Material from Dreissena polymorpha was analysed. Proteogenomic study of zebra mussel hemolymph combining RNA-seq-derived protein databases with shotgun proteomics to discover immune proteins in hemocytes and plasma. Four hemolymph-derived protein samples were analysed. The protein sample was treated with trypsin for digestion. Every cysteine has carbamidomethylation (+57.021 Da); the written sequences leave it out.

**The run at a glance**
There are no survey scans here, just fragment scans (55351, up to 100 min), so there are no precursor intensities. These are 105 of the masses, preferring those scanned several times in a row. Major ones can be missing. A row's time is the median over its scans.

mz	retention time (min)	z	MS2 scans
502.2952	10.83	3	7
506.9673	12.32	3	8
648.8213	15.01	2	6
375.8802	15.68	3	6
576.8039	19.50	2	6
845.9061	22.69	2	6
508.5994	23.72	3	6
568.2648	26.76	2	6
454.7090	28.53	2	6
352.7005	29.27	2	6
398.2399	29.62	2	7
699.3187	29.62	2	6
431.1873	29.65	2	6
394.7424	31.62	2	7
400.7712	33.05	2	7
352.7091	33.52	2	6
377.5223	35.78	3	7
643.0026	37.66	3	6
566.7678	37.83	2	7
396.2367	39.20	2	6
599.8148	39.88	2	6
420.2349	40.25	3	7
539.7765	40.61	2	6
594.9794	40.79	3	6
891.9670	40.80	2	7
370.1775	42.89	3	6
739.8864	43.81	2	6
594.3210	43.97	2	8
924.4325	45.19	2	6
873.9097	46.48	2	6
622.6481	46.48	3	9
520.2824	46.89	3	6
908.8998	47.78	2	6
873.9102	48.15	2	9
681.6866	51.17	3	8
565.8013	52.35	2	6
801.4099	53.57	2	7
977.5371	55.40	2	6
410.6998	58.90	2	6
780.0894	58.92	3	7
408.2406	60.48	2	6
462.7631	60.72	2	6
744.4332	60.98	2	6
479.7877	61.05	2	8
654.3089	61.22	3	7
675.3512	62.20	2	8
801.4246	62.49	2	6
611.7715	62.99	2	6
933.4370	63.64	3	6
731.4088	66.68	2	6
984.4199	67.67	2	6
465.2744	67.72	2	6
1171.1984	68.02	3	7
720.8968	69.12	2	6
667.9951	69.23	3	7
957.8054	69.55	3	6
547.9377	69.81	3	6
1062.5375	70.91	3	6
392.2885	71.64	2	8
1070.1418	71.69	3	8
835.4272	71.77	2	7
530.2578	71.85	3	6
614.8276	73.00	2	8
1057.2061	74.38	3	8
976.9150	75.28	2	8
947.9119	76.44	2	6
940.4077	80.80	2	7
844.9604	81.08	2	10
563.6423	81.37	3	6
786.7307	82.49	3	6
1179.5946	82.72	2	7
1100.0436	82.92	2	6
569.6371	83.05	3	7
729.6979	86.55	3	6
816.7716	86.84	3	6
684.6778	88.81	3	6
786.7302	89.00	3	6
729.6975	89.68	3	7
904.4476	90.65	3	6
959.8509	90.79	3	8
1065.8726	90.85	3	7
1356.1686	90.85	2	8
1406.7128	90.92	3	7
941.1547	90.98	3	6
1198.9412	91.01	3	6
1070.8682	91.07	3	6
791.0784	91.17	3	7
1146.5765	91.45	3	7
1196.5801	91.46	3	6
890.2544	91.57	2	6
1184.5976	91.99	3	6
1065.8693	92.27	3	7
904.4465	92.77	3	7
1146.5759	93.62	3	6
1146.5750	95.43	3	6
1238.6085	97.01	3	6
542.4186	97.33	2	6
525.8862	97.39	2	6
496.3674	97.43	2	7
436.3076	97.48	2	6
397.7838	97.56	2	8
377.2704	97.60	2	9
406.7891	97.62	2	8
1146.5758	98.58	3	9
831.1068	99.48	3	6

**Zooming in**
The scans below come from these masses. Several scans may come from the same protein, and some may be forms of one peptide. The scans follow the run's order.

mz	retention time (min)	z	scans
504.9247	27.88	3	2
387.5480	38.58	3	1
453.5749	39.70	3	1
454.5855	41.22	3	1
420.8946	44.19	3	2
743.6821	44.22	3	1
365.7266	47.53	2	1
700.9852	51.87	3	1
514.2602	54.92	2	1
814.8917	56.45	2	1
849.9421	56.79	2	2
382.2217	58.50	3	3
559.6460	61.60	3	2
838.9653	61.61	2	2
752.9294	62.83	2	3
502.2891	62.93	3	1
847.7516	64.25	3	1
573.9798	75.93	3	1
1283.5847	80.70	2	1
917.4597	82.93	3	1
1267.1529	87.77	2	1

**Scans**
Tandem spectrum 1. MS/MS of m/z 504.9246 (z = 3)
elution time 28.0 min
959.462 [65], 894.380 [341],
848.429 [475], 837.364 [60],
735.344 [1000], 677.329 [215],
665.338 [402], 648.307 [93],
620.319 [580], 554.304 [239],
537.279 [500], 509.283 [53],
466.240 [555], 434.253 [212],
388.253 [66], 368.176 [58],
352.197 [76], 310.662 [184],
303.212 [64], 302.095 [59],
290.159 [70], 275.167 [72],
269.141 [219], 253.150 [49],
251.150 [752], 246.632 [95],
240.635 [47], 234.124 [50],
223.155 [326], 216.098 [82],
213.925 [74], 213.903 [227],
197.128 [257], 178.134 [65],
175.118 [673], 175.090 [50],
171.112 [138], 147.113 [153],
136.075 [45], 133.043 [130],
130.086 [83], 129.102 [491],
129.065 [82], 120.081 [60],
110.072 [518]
Fragment ions: [(175.118, "y1 +R"), (303.212, "y2 +K"), (434.253, "y3 +M"), (253.150, "y4²⁺ +A"), (620.319, "y5 +D"), (310.662, "y5²⁺"), (735.344, "y6 +D"), (368.176, "y6²⁺"), (848.429, "y7 +I"), (251.150, "b2 +HL"), (352.197, "b3 +T"), (466.240, "b4 +N"), (537.279, "b5 +A"), (269.141, "b5²⁺"), (665.338, "b6 +Q"), (959.462, "y8-NH3"), (648.307, "b6-NH3"), (223.155, "a2"), (509.283, "a5"), (216.098, "TN internal"), (302.095, "DDA internal"), (110.072, "imm. H")]
Candidate sequences:
1. HLTNAQIDDAMKR, probability 99%
From: Peptidase metallopeptidase domain-containing protein (DPMN_064345, A0A9D4CDF6)

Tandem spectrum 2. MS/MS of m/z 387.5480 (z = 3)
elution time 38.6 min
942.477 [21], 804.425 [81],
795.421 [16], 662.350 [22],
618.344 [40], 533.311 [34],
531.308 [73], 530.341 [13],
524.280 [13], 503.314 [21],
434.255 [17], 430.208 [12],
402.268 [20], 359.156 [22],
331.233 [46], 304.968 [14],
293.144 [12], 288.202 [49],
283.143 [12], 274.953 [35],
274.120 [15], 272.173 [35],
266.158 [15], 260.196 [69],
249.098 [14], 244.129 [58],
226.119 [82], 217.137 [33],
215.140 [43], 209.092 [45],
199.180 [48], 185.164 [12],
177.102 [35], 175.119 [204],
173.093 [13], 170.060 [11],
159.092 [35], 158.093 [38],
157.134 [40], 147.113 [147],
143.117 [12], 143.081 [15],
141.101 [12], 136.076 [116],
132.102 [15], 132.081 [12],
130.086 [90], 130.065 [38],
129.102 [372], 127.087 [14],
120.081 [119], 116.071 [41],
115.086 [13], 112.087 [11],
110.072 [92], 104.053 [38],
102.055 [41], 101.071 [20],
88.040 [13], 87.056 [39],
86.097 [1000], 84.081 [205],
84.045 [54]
Fragment ions: [(147.113, "y1 +K"), (260.196, "y2 +L"), (331.233, "y3 +A"), (402.268, "y4 +A"), (503.314, "y5 +T"), (618.344, "y6 +D"), (804.425, "y7 +W"), (524.280, "y9²⁺ +DK"), (129.102, "y1-H2O"), (130.086, "y1-NH3"), (226.119, "TAA-H2O internal"), (244.129, "TAA internal"), (359.156, "DTAA internal"), (430.208, "DKW internal"), (84.081, "imm. K-NH3"), (86.097, "imm. L/I"), (88.040, "imm. D"), (159.092, "imm. W")]
Candidate sequences:
1. IDKWDTAALK, probability 99%
From: Signal peptidase complex subunit 2 (DPMN_033680, A0A9D4M7G4)

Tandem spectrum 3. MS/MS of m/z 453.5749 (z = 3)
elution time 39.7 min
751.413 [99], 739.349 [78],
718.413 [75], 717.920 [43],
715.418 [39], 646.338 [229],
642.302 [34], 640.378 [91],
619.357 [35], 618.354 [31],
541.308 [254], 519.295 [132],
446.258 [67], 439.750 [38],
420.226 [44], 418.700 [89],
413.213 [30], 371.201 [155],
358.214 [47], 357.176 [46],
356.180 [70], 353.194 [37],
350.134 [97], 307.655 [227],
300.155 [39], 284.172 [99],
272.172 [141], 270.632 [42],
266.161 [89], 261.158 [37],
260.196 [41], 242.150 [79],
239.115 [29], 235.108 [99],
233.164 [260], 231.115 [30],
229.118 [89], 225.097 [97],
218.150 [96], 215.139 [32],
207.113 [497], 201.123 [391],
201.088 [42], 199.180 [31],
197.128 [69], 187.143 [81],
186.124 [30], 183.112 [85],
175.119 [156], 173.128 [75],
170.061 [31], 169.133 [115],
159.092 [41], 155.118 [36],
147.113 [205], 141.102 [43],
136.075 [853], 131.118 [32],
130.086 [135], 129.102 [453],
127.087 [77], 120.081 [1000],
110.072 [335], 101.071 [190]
Fragment ions: [(147.113, "y1 +K"), (260.196, "y2 +L"), (420.226, "y3 +C"), (519.295, "y4 +V"), (715.418, "y6 +PV"), (358.214, "y6²⁺"), (266.161, "b2 +HK"), (642.302, "b6"), (739.349, "b7 +P"), (129.102, "y1-H2O"), (130.086, "y1-NH3"), (239.115, "b5-H2O²⁺"), (110.072, "imm. H"), (120.081, "imm. F")]
Candidate sequences:
1. HKGDGFPVVCLK as its M+2 isotope, probability 90%
From: Trafficking protein particle complex subunit 12 (DPMN_177062, A0A9D4IHH2)
Apparently also in the isolation window: AYDLQQVGISHK (3+, m/z 453.57): b2 235.108, y2 284.172, b3 350.134, y3 371.201, y5 541.308, y6 640.378

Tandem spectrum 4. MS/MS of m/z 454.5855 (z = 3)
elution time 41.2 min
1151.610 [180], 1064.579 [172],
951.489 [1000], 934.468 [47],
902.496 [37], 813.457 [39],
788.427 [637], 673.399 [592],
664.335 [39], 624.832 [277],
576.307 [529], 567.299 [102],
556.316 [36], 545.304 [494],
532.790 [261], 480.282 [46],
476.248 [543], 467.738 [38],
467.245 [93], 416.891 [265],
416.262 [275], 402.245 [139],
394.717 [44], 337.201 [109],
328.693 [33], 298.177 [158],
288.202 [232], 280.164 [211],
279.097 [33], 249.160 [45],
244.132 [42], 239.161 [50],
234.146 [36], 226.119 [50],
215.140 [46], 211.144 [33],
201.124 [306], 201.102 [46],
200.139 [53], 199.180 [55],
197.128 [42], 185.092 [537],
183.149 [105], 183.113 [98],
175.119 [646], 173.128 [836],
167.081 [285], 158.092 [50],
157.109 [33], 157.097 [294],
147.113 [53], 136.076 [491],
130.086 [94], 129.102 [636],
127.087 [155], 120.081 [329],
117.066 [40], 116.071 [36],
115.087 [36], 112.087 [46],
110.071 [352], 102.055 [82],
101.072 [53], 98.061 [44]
Fragment ions: [(175.119, "y1 +R"), (288.202, "y2 +L"), (416.262, "y3 +Q"), (545.304, "y4 +E"), (673.399, "y5 +K"), (337.201, "y5²⁺"), (788.427, "y6 +D"), (394.717, "y6²⁺"), (951.489, "y7 +Y"), (476.248, "y7²⁺"), (1064.579, "y8 +I"), (532.790, "y8²⁺"), (1151.610, "y9 +S"), (576.307, "y9²⁺"), (624.832, "y10²⁺ +P"), (416.891, "y10³⁺"), (211.144, "b2 +IP"), (298.177, "b3 +S"), (157.109, "y1-H2O"), (158.092, "y1-NH3"), (328.693, "y5-NH3²⁺"), (934.468, "y7-NH3"), (467.245, "y7-H2O²⁺"), (467.738, "y7-NH3²⁺"), (567.299, "y9-H2O²⁺"), (280.164, "b3-H2O"), (556.316, "b5-H2O"), (183.149, "a2"), (157.097, "PS-CO internal"), (167.081, "PS-H2O internal"), (173.128, "SI-CO internal"), (183.113, "SI-H2O internal"), (185.092, "PS internal"), (201.124, "SI internal"), (279.097, "YD internal"), (101.072, "imm. Q"), (102.055, "imm. E"), (112.087, "imm. R-NH3"), (136.076, "imm. Y")]
Candidate sequences:
1. IPSIYDKEQLR, probability 99%
From: Adapter molecule Crk (DPMN_008509, A0A9D4MV96)

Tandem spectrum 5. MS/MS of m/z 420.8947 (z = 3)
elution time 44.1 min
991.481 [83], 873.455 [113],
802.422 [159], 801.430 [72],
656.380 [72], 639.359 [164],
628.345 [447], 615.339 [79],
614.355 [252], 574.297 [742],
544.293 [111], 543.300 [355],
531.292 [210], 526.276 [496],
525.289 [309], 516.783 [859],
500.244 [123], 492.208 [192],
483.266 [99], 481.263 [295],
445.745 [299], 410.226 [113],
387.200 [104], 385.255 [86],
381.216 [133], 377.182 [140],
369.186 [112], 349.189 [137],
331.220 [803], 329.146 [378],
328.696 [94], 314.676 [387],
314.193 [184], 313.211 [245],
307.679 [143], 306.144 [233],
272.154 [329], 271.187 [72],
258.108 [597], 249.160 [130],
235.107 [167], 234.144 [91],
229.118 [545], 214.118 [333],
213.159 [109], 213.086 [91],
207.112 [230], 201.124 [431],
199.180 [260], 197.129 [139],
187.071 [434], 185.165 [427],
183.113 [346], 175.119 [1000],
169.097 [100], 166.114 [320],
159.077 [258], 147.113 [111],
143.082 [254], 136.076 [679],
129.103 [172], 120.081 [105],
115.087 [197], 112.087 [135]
Fragment ions: [(175.119, "y1 +R"), (331.220, "y2 +R"), (166.114, "y2²⁺"), (543.300, "y4 +PD"), (272.154, "y4²⁺"), (656.380, "y5 +I"), (328.696, "y5²⁺"), (410.226, "y6²⁺ +Y"), (445.745, "y7²⁺ +A"), (481.263, "y8²⁺ +A"), (516.783, "y9²⁺ +A"), (574.297, "y10²⁺ +D"), (229.118, "b2 +ID"), (313.211, "y2-H2O"), (314.193, "y2-NH3"), (525.289, "y4-H2O"), (526.276, "y4-NH3"), (639.359, "y5-NH3"), (801.430, "y6-H2O"), (802.422, "y6-NH3"), (873.455, "y7-NH3"), (201.124, "a2"), (115.087, "AA-CO internal"), (143.082, "AA internal"), (159.077, "DA-CO internal"), (187.071, "DA internal"), (207.112, "AY-CO internal"), (213.086, "PD internal"), (214.118, "AAA internal"), (235.107, "AY internal"), (258.108, "DAA internal"), (306.144, "AAY internal"), (329.146, "DAAA internal"), (369.186, "PDR internal"), (377.182, "AAAY internal"), (112.087, "imm. R-NH3"), (136.076, "imm. Y")]
Candidate sequences:
1. IDAAAYIPDRR, probability 99%
From: Peptidase metallopeptidase domain-containing protein (DPMN_064345, A0A9D4CDF6)

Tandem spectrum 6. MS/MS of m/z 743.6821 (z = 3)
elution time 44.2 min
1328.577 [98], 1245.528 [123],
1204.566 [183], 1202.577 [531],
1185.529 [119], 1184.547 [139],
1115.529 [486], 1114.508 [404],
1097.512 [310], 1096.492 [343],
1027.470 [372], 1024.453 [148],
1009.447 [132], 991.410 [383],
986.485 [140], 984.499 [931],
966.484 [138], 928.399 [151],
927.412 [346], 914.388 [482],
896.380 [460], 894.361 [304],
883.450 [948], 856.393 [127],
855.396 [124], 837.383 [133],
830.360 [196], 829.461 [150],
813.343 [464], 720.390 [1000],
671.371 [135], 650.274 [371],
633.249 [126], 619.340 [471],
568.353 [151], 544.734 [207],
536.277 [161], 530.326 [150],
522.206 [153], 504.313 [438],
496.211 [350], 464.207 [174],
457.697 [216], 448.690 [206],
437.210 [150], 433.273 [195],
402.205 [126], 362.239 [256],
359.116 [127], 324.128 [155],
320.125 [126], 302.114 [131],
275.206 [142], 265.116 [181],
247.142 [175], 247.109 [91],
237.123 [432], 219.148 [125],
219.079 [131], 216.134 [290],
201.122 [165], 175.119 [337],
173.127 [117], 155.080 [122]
Fragment ions: [(275.206, "y2 +KK"), (362.239, "y3 +S"), (433.273, "y4 +A"), (504.313, "y5 +A"), (619.340, "y6 +D"), (720.390, "y7 +T"), (883.450, "y8 +Y"), (984.499, "y9 +T"), (1115.529, "y10 +M"), (1202.577, "y11 +S"), (650.274, "b5"), (813.343, "b6 +Y"), (914.388, "b7 +T"), (457.697, "b7²⁺"), (1027.470, "b8 +L"), (1114.508, "b9 +S"), (1245.528, "b10 +M"), (966.484, "y9-H2O"), (1097.512, "y10-H2O"), (1184.547, "y11-H2O"), (1185.529, "y11-NH3"), (633.249, "b5-NH3"), (896.380, "b7-H2O"), (448.690, "b7-H2O²⁺"), (1009.447, "b8-H2O"), (1096.492, "b9-H2O"), (1328.577, "b11-H2O"), (173.127, "LS-CO internal"), (201.122, "LS internal"), (216.134, "SK internal"), (219.079, "SM internal"), (237.123, "YT-CO internal"), (247.109, "YT-H2O internal"), (265.116, "YT internal"), (302.114, "SMT-H2O internal"), (320.125, "SMT internal"), (359.116, "DDQ internal")]
Candidate sequences:
1. KYDDQYTLSMTYTDAASKK, probability 99%
From: Signal peptidase complex subunit 2 (DPMN_033680, A0A9D4M7G4)

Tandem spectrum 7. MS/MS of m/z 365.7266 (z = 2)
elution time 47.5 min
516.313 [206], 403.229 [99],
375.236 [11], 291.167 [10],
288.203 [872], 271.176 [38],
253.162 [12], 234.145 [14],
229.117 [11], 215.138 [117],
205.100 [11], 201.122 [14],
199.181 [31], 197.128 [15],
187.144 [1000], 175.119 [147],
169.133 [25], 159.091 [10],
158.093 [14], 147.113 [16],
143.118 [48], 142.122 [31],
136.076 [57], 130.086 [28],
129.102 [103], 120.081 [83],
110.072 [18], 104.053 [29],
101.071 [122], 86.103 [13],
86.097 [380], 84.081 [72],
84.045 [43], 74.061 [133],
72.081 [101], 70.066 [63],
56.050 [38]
Fragment ions: none made
Candidate sequences: no peptide assigned

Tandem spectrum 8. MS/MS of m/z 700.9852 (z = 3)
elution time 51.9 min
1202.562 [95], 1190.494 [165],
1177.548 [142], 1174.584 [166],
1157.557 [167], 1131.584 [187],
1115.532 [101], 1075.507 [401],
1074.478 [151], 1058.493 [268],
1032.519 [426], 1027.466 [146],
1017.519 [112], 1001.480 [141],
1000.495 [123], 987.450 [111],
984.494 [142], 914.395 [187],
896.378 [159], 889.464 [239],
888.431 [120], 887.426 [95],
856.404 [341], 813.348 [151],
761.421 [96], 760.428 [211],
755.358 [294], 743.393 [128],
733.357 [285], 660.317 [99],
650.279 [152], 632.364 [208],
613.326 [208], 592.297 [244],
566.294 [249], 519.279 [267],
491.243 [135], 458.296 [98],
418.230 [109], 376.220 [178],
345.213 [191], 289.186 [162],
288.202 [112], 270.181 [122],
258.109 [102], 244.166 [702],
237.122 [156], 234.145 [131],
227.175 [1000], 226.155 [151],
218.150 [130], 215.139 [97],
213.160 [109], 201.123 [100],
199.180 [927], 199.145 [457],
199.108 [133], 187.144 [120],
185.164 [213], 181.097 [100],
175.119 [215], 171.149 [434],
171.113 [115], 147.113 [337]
Compared with scan 6, the neutral mass is about 128.09 Da lighter. The peaks in common include scan 6's b5, b6, b7 and b8. Shifted by that mass: that scan's y2 to 147.113 (y1 here), y3 to 234.145 (y2 here), y5 to 376.220 (y4 here), y6 to 491.243 (y5 here), y7 to 592.297 (y6 here).
Fragment ions: [(147.113, "y1 +K"), (234.145, "y2 +S"), (376.220, "y4 +AA"), (491.243, "y5 +D"), (592.297, "y6 +T"), (755.358, "y7 +Y"), (856.404, "y8 +T"), (987.450, "y9 +M"), (1074.478, "y10 +S"), (650.279, "b5"), (813.348, "b6 +Y"), (914.395, "b7 +T"), (1027.466, "b8 +L"), (237.122, "y5-H2O²⁺"), (896.378, "b7-H2O"), (258.109, "DAA internal")]
Candidate sequences:
1. KYDDQYTLSMTYTDAASK, probability 99%
From: Signal peptidase complex subunit 2 (DPMN_033680, A0A9D4M7G4)

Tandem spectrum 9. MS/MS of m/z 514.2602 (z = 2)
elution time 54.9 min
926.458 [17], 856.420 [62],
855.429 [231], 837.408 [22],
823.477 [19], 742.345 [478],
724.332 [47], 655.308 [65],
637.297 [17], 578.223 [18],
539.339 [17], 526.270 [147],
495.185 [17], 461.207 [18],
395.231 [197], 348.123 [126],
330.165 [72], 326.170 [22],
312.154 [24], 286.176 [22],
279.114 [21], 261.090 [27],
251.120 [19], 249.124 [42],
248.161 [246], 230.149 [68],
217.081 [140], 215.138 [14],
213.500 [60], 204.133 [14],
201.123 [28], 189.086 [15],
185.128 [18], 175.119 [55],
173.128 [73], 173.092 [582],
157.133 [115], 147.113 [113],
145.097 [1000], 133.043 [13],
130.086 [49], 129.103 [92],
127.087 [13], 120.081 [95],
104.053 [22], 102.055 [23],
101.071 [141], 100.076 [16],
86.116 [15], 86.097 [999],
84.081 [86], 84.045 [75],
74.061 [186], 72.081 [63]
Fragment ions: [(147.113, "y1 +K"), (248.161, "y2 +T"), (395.231, "y3 +F"), (526.270, "y4 +M"), (655.308, "y5 +E"), (742.345, "y6 +S"), (855.429, "y7 +I"), (926.458, "y8 +A"), (173.092, "b2 +TA"), (286.176, "b3 +I"), (129.103, "y1-H2O"), (130.086, "y1-NH3"), (230.149, "y2-H2O"), (637.297, "y5-H2O"), (724.332, "y6-H2O"), (74.061, "a1"), (145.097, "a2"), (157.133, "AI-CO internal"), (173.128, "IS-CO internal"), (185.128, "AI internal"), (189.086, "SE-CO internal"), (201.123, "IS internal"), (217.081, "SE internal"), (249.124, "FT internal"), (251.120, "MF-CO internal"), (261.090, "EM internal"), (279.114, "MF internal"), (312.154, "ISE-H2O internal"), (330.165, "ISE internal"), (348.123, "SEM internal"), (461.207, "ISEM internal"), (84.045, "imm. E-H2O"), (84.081, "imm. K-NH3"), (86.097, "imm. L/I"), (102.055, "imm. E"), (104.053, "imm. M"), (120.081, "imm. F")]
Candidate sequences:
1. TAISEMFTK, probability 99%
From: Peptidase metallopeptidase domain-containing protein (DPMN_064345, A0A9D4CDF6)

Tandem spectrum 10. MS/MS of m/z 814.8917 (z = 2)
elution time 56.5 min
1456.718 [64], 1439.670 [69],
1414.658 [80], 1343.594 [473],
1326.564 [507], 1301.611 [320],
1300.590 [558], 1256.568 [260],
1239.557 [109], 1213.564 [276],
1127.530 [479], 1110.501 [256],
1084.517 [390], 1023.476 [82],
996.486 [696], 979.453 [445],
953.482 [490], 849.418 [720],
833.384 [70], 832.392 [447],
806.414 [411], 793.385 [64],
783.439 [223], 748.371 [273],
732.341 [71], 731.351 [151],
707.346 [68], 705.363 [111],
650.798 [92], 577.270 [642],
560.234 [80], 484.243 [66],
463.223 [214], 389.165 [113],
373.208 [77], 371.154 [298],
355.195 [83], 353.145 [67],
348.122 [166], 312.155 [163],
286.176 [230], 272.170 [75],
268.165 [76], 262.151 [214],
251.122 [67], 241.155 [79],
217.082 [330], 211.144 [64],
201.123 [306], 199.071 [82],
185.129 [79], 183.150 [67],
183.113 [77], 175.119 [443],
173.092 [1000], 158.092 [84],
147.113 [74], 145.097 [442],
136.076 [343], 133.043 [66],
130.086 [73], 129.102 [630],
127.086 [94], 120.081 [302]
Against scan 9, this peptide measures about 601.26 Da heavier. Shared peaks include that scan's b2 and b3. Shifted by that mass: scan 9's y1 to 748.371 (y6 here), y2 to 849.418 (y7 here), y3 to 996.486 (y8 here), y4 to 1127.530 (y9 here), y5 to 1256.568 (y10 here).
Fragment ions: [(175.119, "y1 +R"), (262.151, "y2 +S"), (463.223, "y4 +SN"), (577.270, "y5 +N"), (748.371, "y6 +K[+43.0058]"), (849.418, "y7 +T"), (996.486, "y8 +F"), (1127.530, "y9 +M"), (1256.568, "y10 +E"), (1343.594, "y11 +S"), (173.092, "b2 +TA"), (286.176, "b3 +I"), (373.208, "b4 +S"), (158.092, "y1-NH3"), (731.351, "y6-NH3"), (832.392, "y7-NH3"), (979.453, "y8-NH3"), (1110.501, "y9-NH3"), (1326.564, "y11-NH3"), (1439.670, "y12-NH3"), (268.165, "b3-H2O"), (355.195, "b4-H2O"), (484.243, "b5-H2O"), (145.097, "a2"), (183.113, "IS-H2O internal"), (185.129, "AI internal"), (199.071, "SE-H2O internal"), (201.123, "IS internal"), (217.082, "SE internal"), (348.122, "SEM internal"), (120.081, "imm. F")]
Candidate sequences:
1. TAISEMFTK[+43.0058]NSNSR, probability 90%
From: Peptidase metallopeptidase domain-containing protein (DPMN_064345, A0A9D4CDF6)

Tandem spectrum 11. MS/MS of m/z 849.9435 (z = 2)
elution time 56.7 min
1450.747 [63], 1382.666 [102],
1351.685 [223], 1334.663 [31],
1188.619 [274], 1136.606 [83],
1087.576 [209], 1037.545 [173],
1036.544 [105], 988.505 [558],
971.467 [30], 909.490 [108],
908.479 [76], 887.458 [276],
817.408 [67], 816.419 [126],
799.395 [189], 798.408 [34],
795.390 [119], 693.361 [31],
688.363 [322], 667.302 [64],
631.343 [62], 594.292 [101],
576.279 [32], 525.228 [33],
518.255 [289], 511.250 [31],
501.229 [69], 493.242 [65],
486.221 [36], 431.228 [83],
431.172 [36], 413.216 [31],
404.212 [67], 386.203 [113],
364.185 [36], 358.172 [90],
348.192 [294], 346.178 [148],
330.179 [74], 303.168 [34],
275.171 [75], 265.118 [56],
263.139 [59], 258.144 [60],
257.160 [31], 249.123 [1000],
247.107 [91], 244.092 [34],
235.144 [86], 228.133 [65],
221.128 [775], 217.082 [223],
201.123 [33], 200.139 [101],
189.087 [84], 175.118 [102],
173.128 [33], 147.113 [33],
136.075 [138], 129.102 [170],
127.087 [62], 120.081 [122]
Fragment ions: [(147.113, "y1 +K"), (275.171, "y2 +Q"), (404.212, "y3 +E"), (518.255, "y4 +N"), (631.343, "y5 +I"), (688.363, "y6 +G"), (816.419, "y7 +Q"), (887.458, "y8 +A"), (988.505, "y9 +T"), (1087.576, "y10 +V"), (1188.619, "y11 +T"), (1351.685, "y12 +Y"), (1450.747, "y13 +V"), (249.123, "b2 +TF"), (348.192, "b3 +V"), (511.250, "b4 +Y"), (129.102, "y1-H2O"), (257.160, "y2-H2O"), (258.144, "y2-NH3"), (386.203, "y3-H2O"), (501.229, "y4-NH3"), (798.408, "y7-H2O"), (799.395, "y7-NH3"), (1334.663, "y12-NH3"), (330.179, "b3-H2O"), (493.242, "b4-H2O"), (594.292, "b5-H2O"), (693.361, "b6-H2O"), (221.128, "a2"), (173.128, "TV-CO internal"), (200.139, "IN-CO internal"), (201.123, "TV internal"), (228.133, "IN internal"), (235.144, "VY-CO internal"), (244.092, "NE internal"), (247.107, "YT-H2O internal"), (263.139, "VY internal"), (265.118, "YT internal"), (346.178, "VYT-H2O internal"), (358.172, "TAQG internal"), (364.185, "VYT internal"), (413.216, "QGIN internal"), (120.081, "imm. F"), (136.075, "imm. Y")]
Candidate sequences:
1. TFVYTVTAQGINEQK, probability 90%
From: Peptidase metallopeptidase domain-containing protein (DPMN_064345, A0A9D4CDF6)

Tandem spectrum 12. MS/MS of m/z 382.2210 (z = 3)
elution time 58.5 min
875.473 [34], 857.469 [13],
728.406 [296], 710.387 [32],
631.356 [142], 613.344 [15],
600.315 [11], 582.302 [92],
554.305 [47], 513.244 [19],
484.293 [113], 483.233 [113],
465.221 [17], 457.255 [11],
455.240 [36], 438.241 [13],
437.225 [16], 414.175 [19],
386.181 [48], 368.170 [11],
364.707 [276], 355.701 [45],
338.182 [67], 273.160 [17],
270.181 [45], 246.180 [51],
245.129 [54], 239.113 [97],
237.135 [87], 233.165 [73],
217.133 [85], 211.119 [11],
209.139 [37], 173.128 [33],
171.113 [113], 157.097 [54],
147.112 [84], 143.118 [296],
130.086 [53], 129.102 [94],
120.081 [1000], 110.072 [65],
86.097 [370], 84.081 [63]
Fragment ions: [(147.112, "y1 +K"), (246.180, "y2 +V"), (631.356, "y5 +FTH"), (728.406, "y6 +P"), (364.707, "y6²⁺"), (875.473, "y7 +F"), (438.241, "y7²⁺"), (157.097, "b2 +VG"), (270.181, "b3 +I"), (130.086, "y1-NH3"), (613.344, "y5-H2O"), (355.701, "y6-H2O²⁺"), (857.469, "y7-H2O"), (129.102, "a2"), (143.118, "GI-CO internal"), (171.113, "GI internal"), (209.139, "HV-CO internal"), (211.119, "TH-CO internal"), (217.133, "FP-CO internal"), (237.135, "HV internal"), (239.113, "TH internal"), (245.129, "FP internal"), (338.182, "THV internal"), (368.170, "FTH-H2O internal"), (386.181, "FTH internal"), (483.233, "PFTH internal"), (582.302, "PFTHV internal"), (84.081, "imm. K-NH3"), (86.097, "imm. L/I"), (110.072, "imm. H"), (120.081, "imm. F")]
Candidate sequences:
1. VGIFPFTHVK, probability 99%
From: Adapter molecule Crk (DPMN_008509, A0A9D4MV96)

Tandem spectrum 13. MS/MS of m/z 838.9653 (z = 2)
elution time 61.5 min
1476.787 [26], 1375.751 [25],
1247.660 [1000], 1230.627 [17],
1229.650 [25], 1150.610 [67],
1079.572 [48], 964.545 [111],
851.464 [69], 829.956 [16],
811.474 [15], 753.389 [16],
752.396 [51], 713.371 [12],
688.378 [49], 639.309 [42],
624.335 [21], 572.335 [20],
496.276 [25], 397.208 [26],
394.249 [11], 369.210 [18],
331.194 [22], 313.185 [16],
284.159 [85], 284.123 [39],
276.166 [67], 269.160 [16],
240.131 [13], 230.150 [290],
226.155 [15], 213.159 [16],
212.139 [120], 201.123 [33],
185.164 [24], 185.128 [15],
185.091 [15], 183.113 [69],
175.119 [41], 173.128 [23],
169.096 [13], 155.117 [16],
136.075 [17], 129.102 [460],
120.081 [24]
Fragment ions: [(175.119, "y1 +R"), (276.166, "y2 +T"), (639.309, "y5 +SFE"), (752.396, "y6 +I"), (851.464, "y7 +V"), (964.545, "y8 +I"), (1079.572, "y9 +D"), (1150.610, "y10 +A"), (1247.660, "y11 +P"), (624.335, "y11²⁺"), (1375.751, "y12 +K"), (688.378, "y12²⁺"), (1476.787, "y13 +T"), (201.123, "b2 +VT"), (1229.650, "y11-H2O"), (1230.627, "y11-NH3"), (183.113, "b2-H2O"), (284.159, "b3-H2O"), (173.128, "a2"), (829.956, "prec-H2O²⁺"), (169.096, "PA internal"), (185.164, "IV-CO internal"), (212.139, "TK-H2O internal"), (213.159, "IV internal"), (226.155, "KP internal"), (230.150, "TK internal"), (284.123, "PAD internal"), (313.185, "TTK-H2O internal"), (331.194, "TTK internal"), (397.208, "PADI internal"), (496.276, "PADIV internal"), (120.081, "imm. F")]
Candidate sequences:
1. VTTKPADIVISFETR, probability 99%
From: Peptidase metallopeptidase domain-containing protein (DPMN_064345, A0A9D4CDF6)

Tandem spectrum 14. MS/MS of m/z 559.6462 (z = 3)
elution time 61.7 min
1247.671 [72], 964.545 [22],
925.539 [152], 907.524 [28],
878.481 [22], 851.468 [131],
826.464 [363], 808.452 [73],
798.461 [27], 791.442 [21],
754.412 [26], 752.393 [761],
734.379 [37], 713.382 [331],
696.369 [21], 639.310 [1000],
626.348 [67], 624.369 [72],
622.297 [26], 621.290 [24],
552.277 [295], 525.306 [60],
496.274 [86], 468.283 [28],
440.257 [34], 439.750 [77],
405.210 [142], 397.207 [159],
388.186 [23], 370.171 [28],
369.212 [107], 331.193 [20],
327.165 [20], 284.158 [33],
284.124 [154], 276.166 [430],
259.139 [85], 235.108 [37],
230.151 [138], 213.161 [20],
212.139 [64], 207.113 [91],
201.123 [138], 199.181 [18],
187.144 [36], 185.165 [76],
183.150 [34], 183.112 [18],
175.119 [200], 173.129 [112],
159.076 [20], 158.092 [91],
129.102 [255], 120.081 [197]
The same neutral mass as scan 13, at another charge and at about the same time. The peaks in common include that scan's b2, y1, y2, y5, y6, y7, y8 and y11.
Fragment ions: [(175.119, "y1 +R"), (276.166, "y2 +T"), (405.210, "y3 +E"), (552.277, "y4 +F"), (639.310, "y5 +S"), (752.393, "y6 +I"), (851.468, "y7 +V"), (964.545, "y8 +I"), (1247.671, "y11 +PAD"), (201.123, "b2 +VT"), (713.382, "b7"), (826.464, "b8 +I"), (925.539, "b9 +V"), (158.092, "y1-NH3"), (259.139, "y2-NH3"), (388.186, "y3-NH3"), (734.379, "y6-H2O"), (183.112, "b2-H2O"), (284.158, "b3-H2O"), (808.452, "b8-H2O"), (907.524, "b9-H2O"), (173.129, "a2"), (185.165, "IV-CO internal"), (207.113, "SF-CO internal"), (212.139, "TK-H2O internal"), (213.161, "IV internal"), (230.151, "TK internal"), (235.108, "SF internal"), (284.124, "PAD internal"), (397.207, "PADI internal"), (496.274, "PADIV internal"), (120.081, "imm. F")]
Candidate sequences:
1. VTTKPADIVISFETR, probability 99%
From: Peptidase metallopeptidase domain-containing protein (DPMN_064345, A0A9D4CDF6)

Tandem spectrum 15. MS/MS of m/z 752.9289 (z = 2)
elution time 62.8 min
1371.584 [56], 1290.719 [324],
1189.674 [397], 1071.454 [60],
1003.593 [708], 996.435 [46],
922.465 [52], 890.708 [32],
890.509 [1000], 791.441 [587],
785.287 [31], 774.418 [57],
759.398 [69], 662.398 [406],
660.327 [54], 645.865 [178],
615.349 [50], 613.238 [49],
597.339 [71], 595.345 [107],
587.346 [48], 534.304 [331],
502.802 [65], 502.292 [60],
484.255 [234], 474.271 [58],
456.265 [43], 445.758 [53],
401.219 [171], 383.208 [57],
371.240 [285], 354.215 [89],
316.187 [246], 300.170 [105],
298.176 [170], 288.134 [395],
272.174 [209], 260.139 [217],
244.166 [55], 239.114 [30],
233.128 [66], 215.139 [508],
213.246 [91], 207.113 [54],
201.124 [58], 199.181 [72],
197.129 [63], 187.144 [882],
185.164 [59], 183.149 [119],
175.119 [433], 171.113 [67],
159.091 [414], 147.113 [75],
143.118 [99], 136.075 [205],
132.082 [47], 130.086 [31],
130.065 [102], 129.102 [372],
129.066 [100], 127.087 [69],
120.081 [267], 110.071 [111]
Fragment ions: [(175.119, "y1 +R"), (371.240, "y3 +PV"), (534.304, "y4 +Y"), (662.398, "y5 +K"), (791.441, "y6 +E"), (890.509, "y7 +V"), (445.758, "y7²⁺"), (1003.593, "y8 +L"), (1189.674, "y9 +W"), (595.345, "y9²⁺"), (1290.719, "y10 +T"), (645.865, "y10²⁺"), (215.139, "b2 +TL"), (316.187, "b3 +T"), (615.349, "b5 +WL"), (354.215, "y3-NH3"), (774.418, "y6-NH3"), (197.129, "b2-H2O"), (298.176, "b3-H2O"), (484.255, "b4-H2O"), (597.339, "b5-H2O"), (187.144, "a2"), (260.139, "TW-CO internal"), (272.174, "WL-CO internal"), (288.134, "TW internal"), (300.170, "WL internal"), (383.208, "LTW-H2O internal"), (401.219, "LTW internal"), (136.075, "imm. Y"), (159.091, "imm. W")]
Candidate sequences:
1. TLTWLVEKYPVR, probability 99%
From: Peptidase metallopeptidase domain-containing protein (DPMN_064345, A0A9D4CDF6)

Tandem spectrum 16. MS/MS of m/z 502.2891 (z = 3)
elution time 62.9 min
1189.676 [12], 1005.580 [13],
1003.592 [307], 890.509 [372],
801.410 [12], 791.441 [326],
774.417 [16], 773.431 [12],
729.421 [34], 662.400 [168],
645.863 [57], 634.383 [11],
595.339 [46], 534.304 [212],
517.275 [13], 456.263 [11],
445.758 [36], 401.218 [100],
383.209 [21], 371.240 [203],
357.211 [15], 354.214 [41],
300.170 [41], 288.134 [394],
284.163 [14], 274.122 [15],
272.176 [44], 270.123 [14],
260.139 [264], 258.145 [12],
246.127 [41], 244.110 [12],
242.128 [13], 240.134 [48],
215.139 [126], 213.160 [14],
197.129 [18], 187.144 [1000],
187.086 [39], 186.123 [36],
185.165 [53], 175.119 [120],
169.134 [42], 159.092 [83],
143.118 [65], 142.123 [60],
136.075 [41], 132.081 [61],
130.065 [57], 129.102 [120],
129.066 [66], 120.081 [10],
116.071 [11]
Same neutral mass as scan 15, in a different charge state and at about the same time. Recurring here: scan 15's y5, y6, y7, y7²⁺, y8, y9, y9²⁺ and y10²⁺.
Fragment ions: [(175.119, "y1 +R"), (371.240, "y3 +PV"), (186.123, "y3²⁺"), (534.304, "y4 +Y"), (662.400, "y5 +K"), (791.441, "y6 +E"), (890.509, "y7 +V"), (445.758, "y7²⁺"), (1003.592, "y8 +L"), (1189.676, "y9 +W"), (595.339, "y9²⁺"), (645.863, "y10²⁺ +T"), (215.139, "b2 +TL"), (354.214, "y3-NH3"), (517.275, "y4-NH3"), (773.431, "y6-H2O"), (774.417, "y6-NH3"), (197.129, "b2-H2O"), (187.144, "a2"), (185.165, "LV-CO internal"), (213.160, "LV internal"), (240.134, "EK-H2O internal"), (258.145, "EK internal"), (260.139, "TW-CO internal"), (270.123, "TW-H2O internal"), (272.176, "WL-CO internal"), (288.134, "TW internal"), (300.170, "WL internal"), (357.211, "VEK internal"), (383.209, "LTW-H2O internal"), (401.218, "LTW internal"), (136.075, "imm. Y"), (159.092, "imm. W")]
Candidate sequences:
1. TLTWLVEKYPVR, probability 99%
From: Peptidase metallopeptidase domain-containing protein (DPMN_064345, A0A9D4CDF6)

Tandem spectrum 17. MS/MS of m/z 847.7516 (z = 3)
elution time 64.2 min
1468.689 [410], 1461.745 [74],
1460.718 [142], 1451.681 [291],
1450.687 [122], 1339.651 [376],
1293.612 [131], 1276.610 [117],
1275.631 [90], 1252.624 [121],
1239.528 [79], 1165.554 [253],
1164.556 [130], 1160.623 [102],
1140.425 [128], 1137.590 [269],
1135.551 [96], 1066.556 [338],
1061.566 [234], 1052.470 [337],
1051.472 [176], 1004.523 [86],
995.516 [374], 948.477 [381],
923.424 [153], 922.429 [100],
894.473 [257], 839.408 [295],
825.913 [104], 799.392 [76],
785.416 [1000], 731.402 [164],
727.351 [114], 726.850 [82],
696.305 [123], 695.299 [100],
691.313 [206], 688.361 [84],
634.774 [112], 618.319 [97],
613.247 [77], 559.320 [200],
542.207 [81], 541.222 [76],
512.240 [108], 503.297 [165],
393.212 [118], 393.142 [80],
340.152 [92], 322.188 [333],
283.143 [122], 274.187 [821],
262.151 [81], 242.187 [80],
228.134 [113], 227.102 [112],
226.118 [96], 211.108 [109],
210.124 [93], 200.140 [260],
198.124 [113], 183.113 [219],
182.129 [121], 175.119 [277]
Fragment ions: [(175.119, "y1 +R"), (274.187, "y2 +V"), (559.320, "y5 +IGD"), (688.361, "y6 +E"), (785.416, "y7 +P"), (393.212, "y7²⁺"), (948.477, "y8 +Y"), (1061.566, "y9 +L"), (1160.623, "y10 +V"), (799.392, "y14²⁺"), (242.187, "b2 +IK"), (691.313, "b11²⁺"), (393.142, "DNY internal")]
Candidate sequences:
1. IKDNYFYHGQDVLYPEIGDVR, probability 99%
From: Transmembrane protein 43 (DPMN_121041, A0A9D4JT86)
Apparently also in the isolation window: QVESDAATYLDQISR (2+, m/z 848.42): b2 228.134, y2 262.151, y4 503.297, y5 618.319, y6 731.402, y7 894.473, y8 995.516, y9 1066.556, y10 1137.590, y11 1252.624, y12 1339.651, y13 1468.689

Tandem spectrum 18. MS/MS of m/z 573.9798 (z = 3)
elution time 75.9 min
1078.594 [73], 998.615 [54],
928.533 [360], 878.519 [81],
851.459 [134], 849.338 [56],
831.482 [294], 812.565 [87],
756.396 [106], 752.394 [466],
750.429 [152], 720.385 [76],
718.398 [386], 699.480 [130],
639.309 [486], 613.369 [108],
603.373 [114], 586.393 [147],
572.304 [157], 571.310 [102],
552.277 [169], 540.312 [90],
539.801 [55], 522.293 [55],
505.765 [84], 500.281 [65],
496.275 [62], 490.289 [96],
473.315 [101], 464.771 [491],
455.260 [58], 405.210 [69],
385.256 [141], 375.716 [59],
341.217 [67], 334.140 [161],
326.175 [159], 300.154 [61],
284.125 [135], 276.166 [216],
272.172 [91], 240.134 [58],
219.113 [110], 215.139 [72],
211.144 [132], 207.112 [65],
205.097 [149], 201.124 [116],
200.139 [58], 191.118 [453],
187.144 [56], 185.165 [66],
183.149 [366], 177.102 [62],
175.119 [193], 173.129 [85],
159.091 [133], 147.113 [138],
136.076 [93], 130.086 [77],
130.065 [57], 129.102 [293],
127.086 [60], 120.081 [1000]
Relative to scan 14, this peptide measures about 43.00 Da heavier. The peaks in common include scan 14's b2, y1, y2, y3, y4, y5, y6 and y7.
Fragment ions: [(175.119, "y1 +R"), (276.166, "y2 +T"), (405.210, "y3 +E"), (552.277, "y4 +F"), (639.309, "y5 +S"), (752.394, "y6 +I"), (851.459, "y7 +V"), (201.124, "b2 +VT"), (455.260, "b4-H2O"), (173.129, "a2"), (284.125, "PAD internal"), (300.154, "ADI internal"), (496.275, "PADIV internal"), (120.081, "imm. F")]
Candidate sequences:
1. VTTK[+43.0058]PADIVISFETR, probability 90%
From: Peptidase metallopeptidase domain-containing protein (DPMN_064345, A0A9D4CDF6)

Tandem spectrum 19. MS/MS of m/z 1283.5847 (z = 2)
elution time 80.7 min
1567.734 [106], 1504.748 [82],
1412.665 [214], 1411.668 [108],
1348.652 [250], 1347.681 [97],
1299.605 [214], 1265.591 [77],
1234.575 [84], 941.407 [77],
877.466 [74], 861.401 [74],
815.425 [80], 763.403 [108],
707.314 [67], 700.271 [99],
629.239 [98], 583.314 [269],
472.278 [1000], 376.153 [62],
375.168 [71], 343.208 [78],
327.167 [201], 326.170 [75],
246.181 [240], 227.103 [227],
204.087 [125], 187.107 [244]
Fragment ions: [(246.181, "y2 +VK"), (472.278, "y4 +PE"), (763.403, "y6 +YQ"), (1411.668, "y11"), (1567.734, "y13 +GV"), (187.107, "b2 +SV"), (583.314, "y5-NH3"), (1234.575, "y10-CH4SO"), (327.167, "b4-H2O"), (227.103, "PE internal"), (326.170, "PEV internal"), (376.153, "M[+15.9949]DL internal"), (1412.665, "y11 M+1")]
Candidate sequences:
1. SVASFFDEN[+0.9840]GVLCM[+15.9949]DLYQPEVK as its M+1 isotope, probability 85%
From: Signal peptidase complex subunit 2 (DPMN_033680, A0A9D4M7G4)

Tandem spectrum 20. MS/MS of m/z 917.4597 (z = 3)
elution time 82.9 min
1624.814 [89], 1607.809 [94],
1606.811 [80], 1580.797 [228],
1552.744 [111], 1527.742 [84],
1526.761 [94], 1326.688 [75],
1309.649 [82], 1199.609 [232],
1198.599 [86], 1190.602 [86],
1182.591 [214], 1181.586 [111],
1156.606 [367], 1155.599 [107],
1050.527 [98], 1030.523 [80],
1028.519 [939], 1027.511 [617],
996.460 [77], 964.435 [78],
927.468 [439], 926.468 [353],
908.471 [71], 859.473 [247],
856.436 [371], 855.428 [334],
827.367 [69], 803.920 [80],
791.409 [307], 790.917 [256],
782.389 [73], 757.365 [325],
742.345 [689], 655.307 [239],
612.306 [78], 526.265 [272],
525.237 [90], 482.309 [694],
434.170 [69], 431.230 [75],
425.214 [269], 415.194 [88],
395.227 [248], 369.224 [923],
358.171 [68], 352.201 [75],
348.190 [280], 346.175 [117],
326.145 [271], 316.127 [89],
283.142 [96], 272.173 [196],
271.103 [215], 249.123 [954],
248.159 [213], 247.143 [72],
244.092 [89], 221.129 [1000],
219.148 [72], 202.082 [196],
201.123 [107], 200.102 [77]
Fragment ions: none made
Candidate sequences: no confident match

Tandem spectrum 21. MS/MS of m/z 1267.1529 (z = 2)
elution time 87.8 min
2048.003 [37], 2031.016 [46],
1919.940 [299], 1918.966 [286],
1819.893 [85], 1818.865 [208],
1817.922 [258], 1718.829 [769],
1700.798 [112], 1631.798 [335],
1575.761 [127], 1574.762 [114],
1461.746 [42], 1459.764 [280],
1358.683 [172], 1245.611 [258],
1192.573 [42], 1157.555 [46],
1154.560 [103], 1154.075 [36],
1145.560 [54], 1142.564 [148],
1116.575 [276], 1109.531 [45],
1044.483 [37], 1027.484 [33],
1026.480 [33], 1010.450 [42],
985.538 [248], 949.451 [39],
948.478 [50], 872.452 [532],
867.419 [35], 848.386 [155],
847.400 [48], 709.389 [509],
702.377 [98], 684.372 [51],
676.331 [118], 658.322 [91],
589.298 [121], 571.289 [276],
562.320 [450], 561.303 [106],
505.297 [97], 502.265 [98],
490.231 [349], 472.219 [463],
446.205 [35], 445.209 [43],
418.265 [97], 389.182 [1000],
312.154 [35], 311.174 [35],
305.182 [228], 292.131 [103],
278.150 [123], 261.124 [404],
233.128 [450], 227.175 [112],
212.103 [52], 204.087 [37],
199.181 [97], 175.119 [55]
Fragment ions: [(305.182, "y3 +SAK"), (418.265, "y4 +L"), (505.297, "y5 +S"), (562.320, "y6 +G"), (709.389, "y7 +F"), (872.452, "y8 +Y"), (985.538, "y9 +L"), (1116.575, "y10 +M"), (1245.611, "y11 +E"), (1358.683, "y12 +L"), (1459.764, "y13 +T"), (1574.762, "y14 +D"), (1631.798, "y15 +G"), (1718.829, "y16 +S"), (1817.922, "y17 +V"), (1918.966, "y18 +T"), (1154.075, "y21²⁺ +PYQ"), (227.175, "b2 +LL"), (1700.798, "y16-H2O"), (1145.560, "y21-NH3²⁺"), (199.181, "a2"), (233.128, "PY-CO internal"), (261.124, "PY internal"), (292.131, "YQ internal"), (389.182, "PYQ internal"), (490.231, "PYQT internal"), (502.265, "LPYQ internal"), (589.298, "PYQTV internal"), (676.331, "PYQTVS internal"), (1575.761, "y14 M+1")]
Candidate sequences:
1. LLPYQTVSGDTLEMLYFGSLSAK, probability 99%
From: Transmembrane protein 43 (DPMN_121041, A0A9D4JT86)

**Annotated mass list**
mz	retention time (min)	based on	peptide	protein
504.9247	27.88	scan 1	HLTNAQIDDAMKR	Peptidase metallopeptidase domain-containing protein (A0A9D4CDF6)
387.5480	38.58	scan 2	IDKWDTAALK	Signal peptidase complex subunit 2 (A0A9D4M7G4)
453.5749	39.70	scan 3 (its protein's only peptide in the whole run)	HKGDGFPVVCLK as its M+2 isotope	Trafficking protein particle complex subunit 12 (A0A9D4IHH2) (rests on one peptide)
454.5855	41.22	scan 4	IPSIYDKEQLR	Adapter molecule Crk (A0A9D4MV96)
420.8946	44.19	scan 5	IDAAAYIPDRR	Peptidase metallopeptidase domain-containing protein (A0A9D4CDF6)
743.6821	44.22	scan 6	KYDDQYTLSMTYTDAASKK	Signal peptidase complex subunit 2 (A0A9D4M7G4)
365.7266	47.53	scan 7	unknown	-
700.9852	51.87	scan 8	KYDDQYTLSMTYTDAASK	Signal peptidase complex subunit 2 (A0A9D4M7G4)
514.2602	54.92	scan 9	TAISEMFTK	Peptidase metallopeptidase domain-containing protein (A0A9D4CDF6)
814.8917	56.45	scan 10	TAISEMFTK[+43.0058]NSNSR	Peptidase metallopeptidase domain-containing protein (A0A9D4CDF6)
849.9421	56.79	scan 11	TFVYTVTAQGINEQK	Peptidase metallopeptidase domain-containing protein (A0A9D4CDF6)
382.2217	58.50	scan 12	VGIFPFTHVK	Adapter molecule Crk (A0A9D4MV96)
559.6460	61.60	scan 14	VTTKPADIVISFETR	Peptidase metallopeptidase domain-containing protein (A0A9D4CDF6)
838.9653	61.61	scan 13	VTTKPADIVISFETR	Peptidase metallopeptidase domain-containing protein (A0A9D4CDF6)
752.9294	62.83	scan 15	TLTWLVEKYPVR	Peptidase metallopeptidase domain-containing protein (A0A9D4CDF6)
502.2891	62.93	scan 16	TLTWLVEKYPVR	Peptidase metallopeptidase domain-containing protein (A0A9D4CDF6)
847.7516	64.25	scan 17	IKDNYFYHGQDVLYPEIGDVR	Transmembrane protein 43 (A0A9D4JT86)
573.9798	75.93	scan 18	VTTK[+43.0058]PADIVISFETR	Peptidase metallopeptidase domain-containing protein (A0A9D4CDF6)
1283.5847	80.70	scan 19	SVASFFDEN[+0.9840]GVLCM[+15.9949]DLYQPEVK as its M+1 isotope	Signal peptidase complex subunit 2 (A0A9D4M7G4)
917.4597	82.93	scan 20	unknown	-
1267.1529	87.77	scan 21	LLPYQTVSGDTLEMLYFGSLSAK	Transmembrane protein 43 (A0A9D4JT86)

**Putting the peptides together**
- Scans 1, 5, 9, 10, 11, 13, 14, 15, 16 and 18: 7 peptides of Peptidase metallopeptidase domain-containing protein (DPMN_064345, A0A9D4CDF6). These scans cover residues 131-142, 145-157, 173-187, 340-368 and 378-388 of its 533 residues.
- Scans 2, 6, 8 and 19: 4 peptides of Signal peptidase complex subunit 2 (DPMN_033680, A0A9D4M7G4). These scans cover residues 21-30, 138-156 and 165-186 of its 198 residues.
- Scans 4 and 12: 2 peptides of Adapter molecule Crk (DPMN_008509, A0A9D4MV96). These scans cover residues 204-214 and 240-249 of its 255 residues.
- Scans 17 and 21: 2 peptides of Transmembrane protein 43 (DPMN_121041, A0A9D4JT86). These scans cover residues 212-232 and 264-286 of its 394 residues.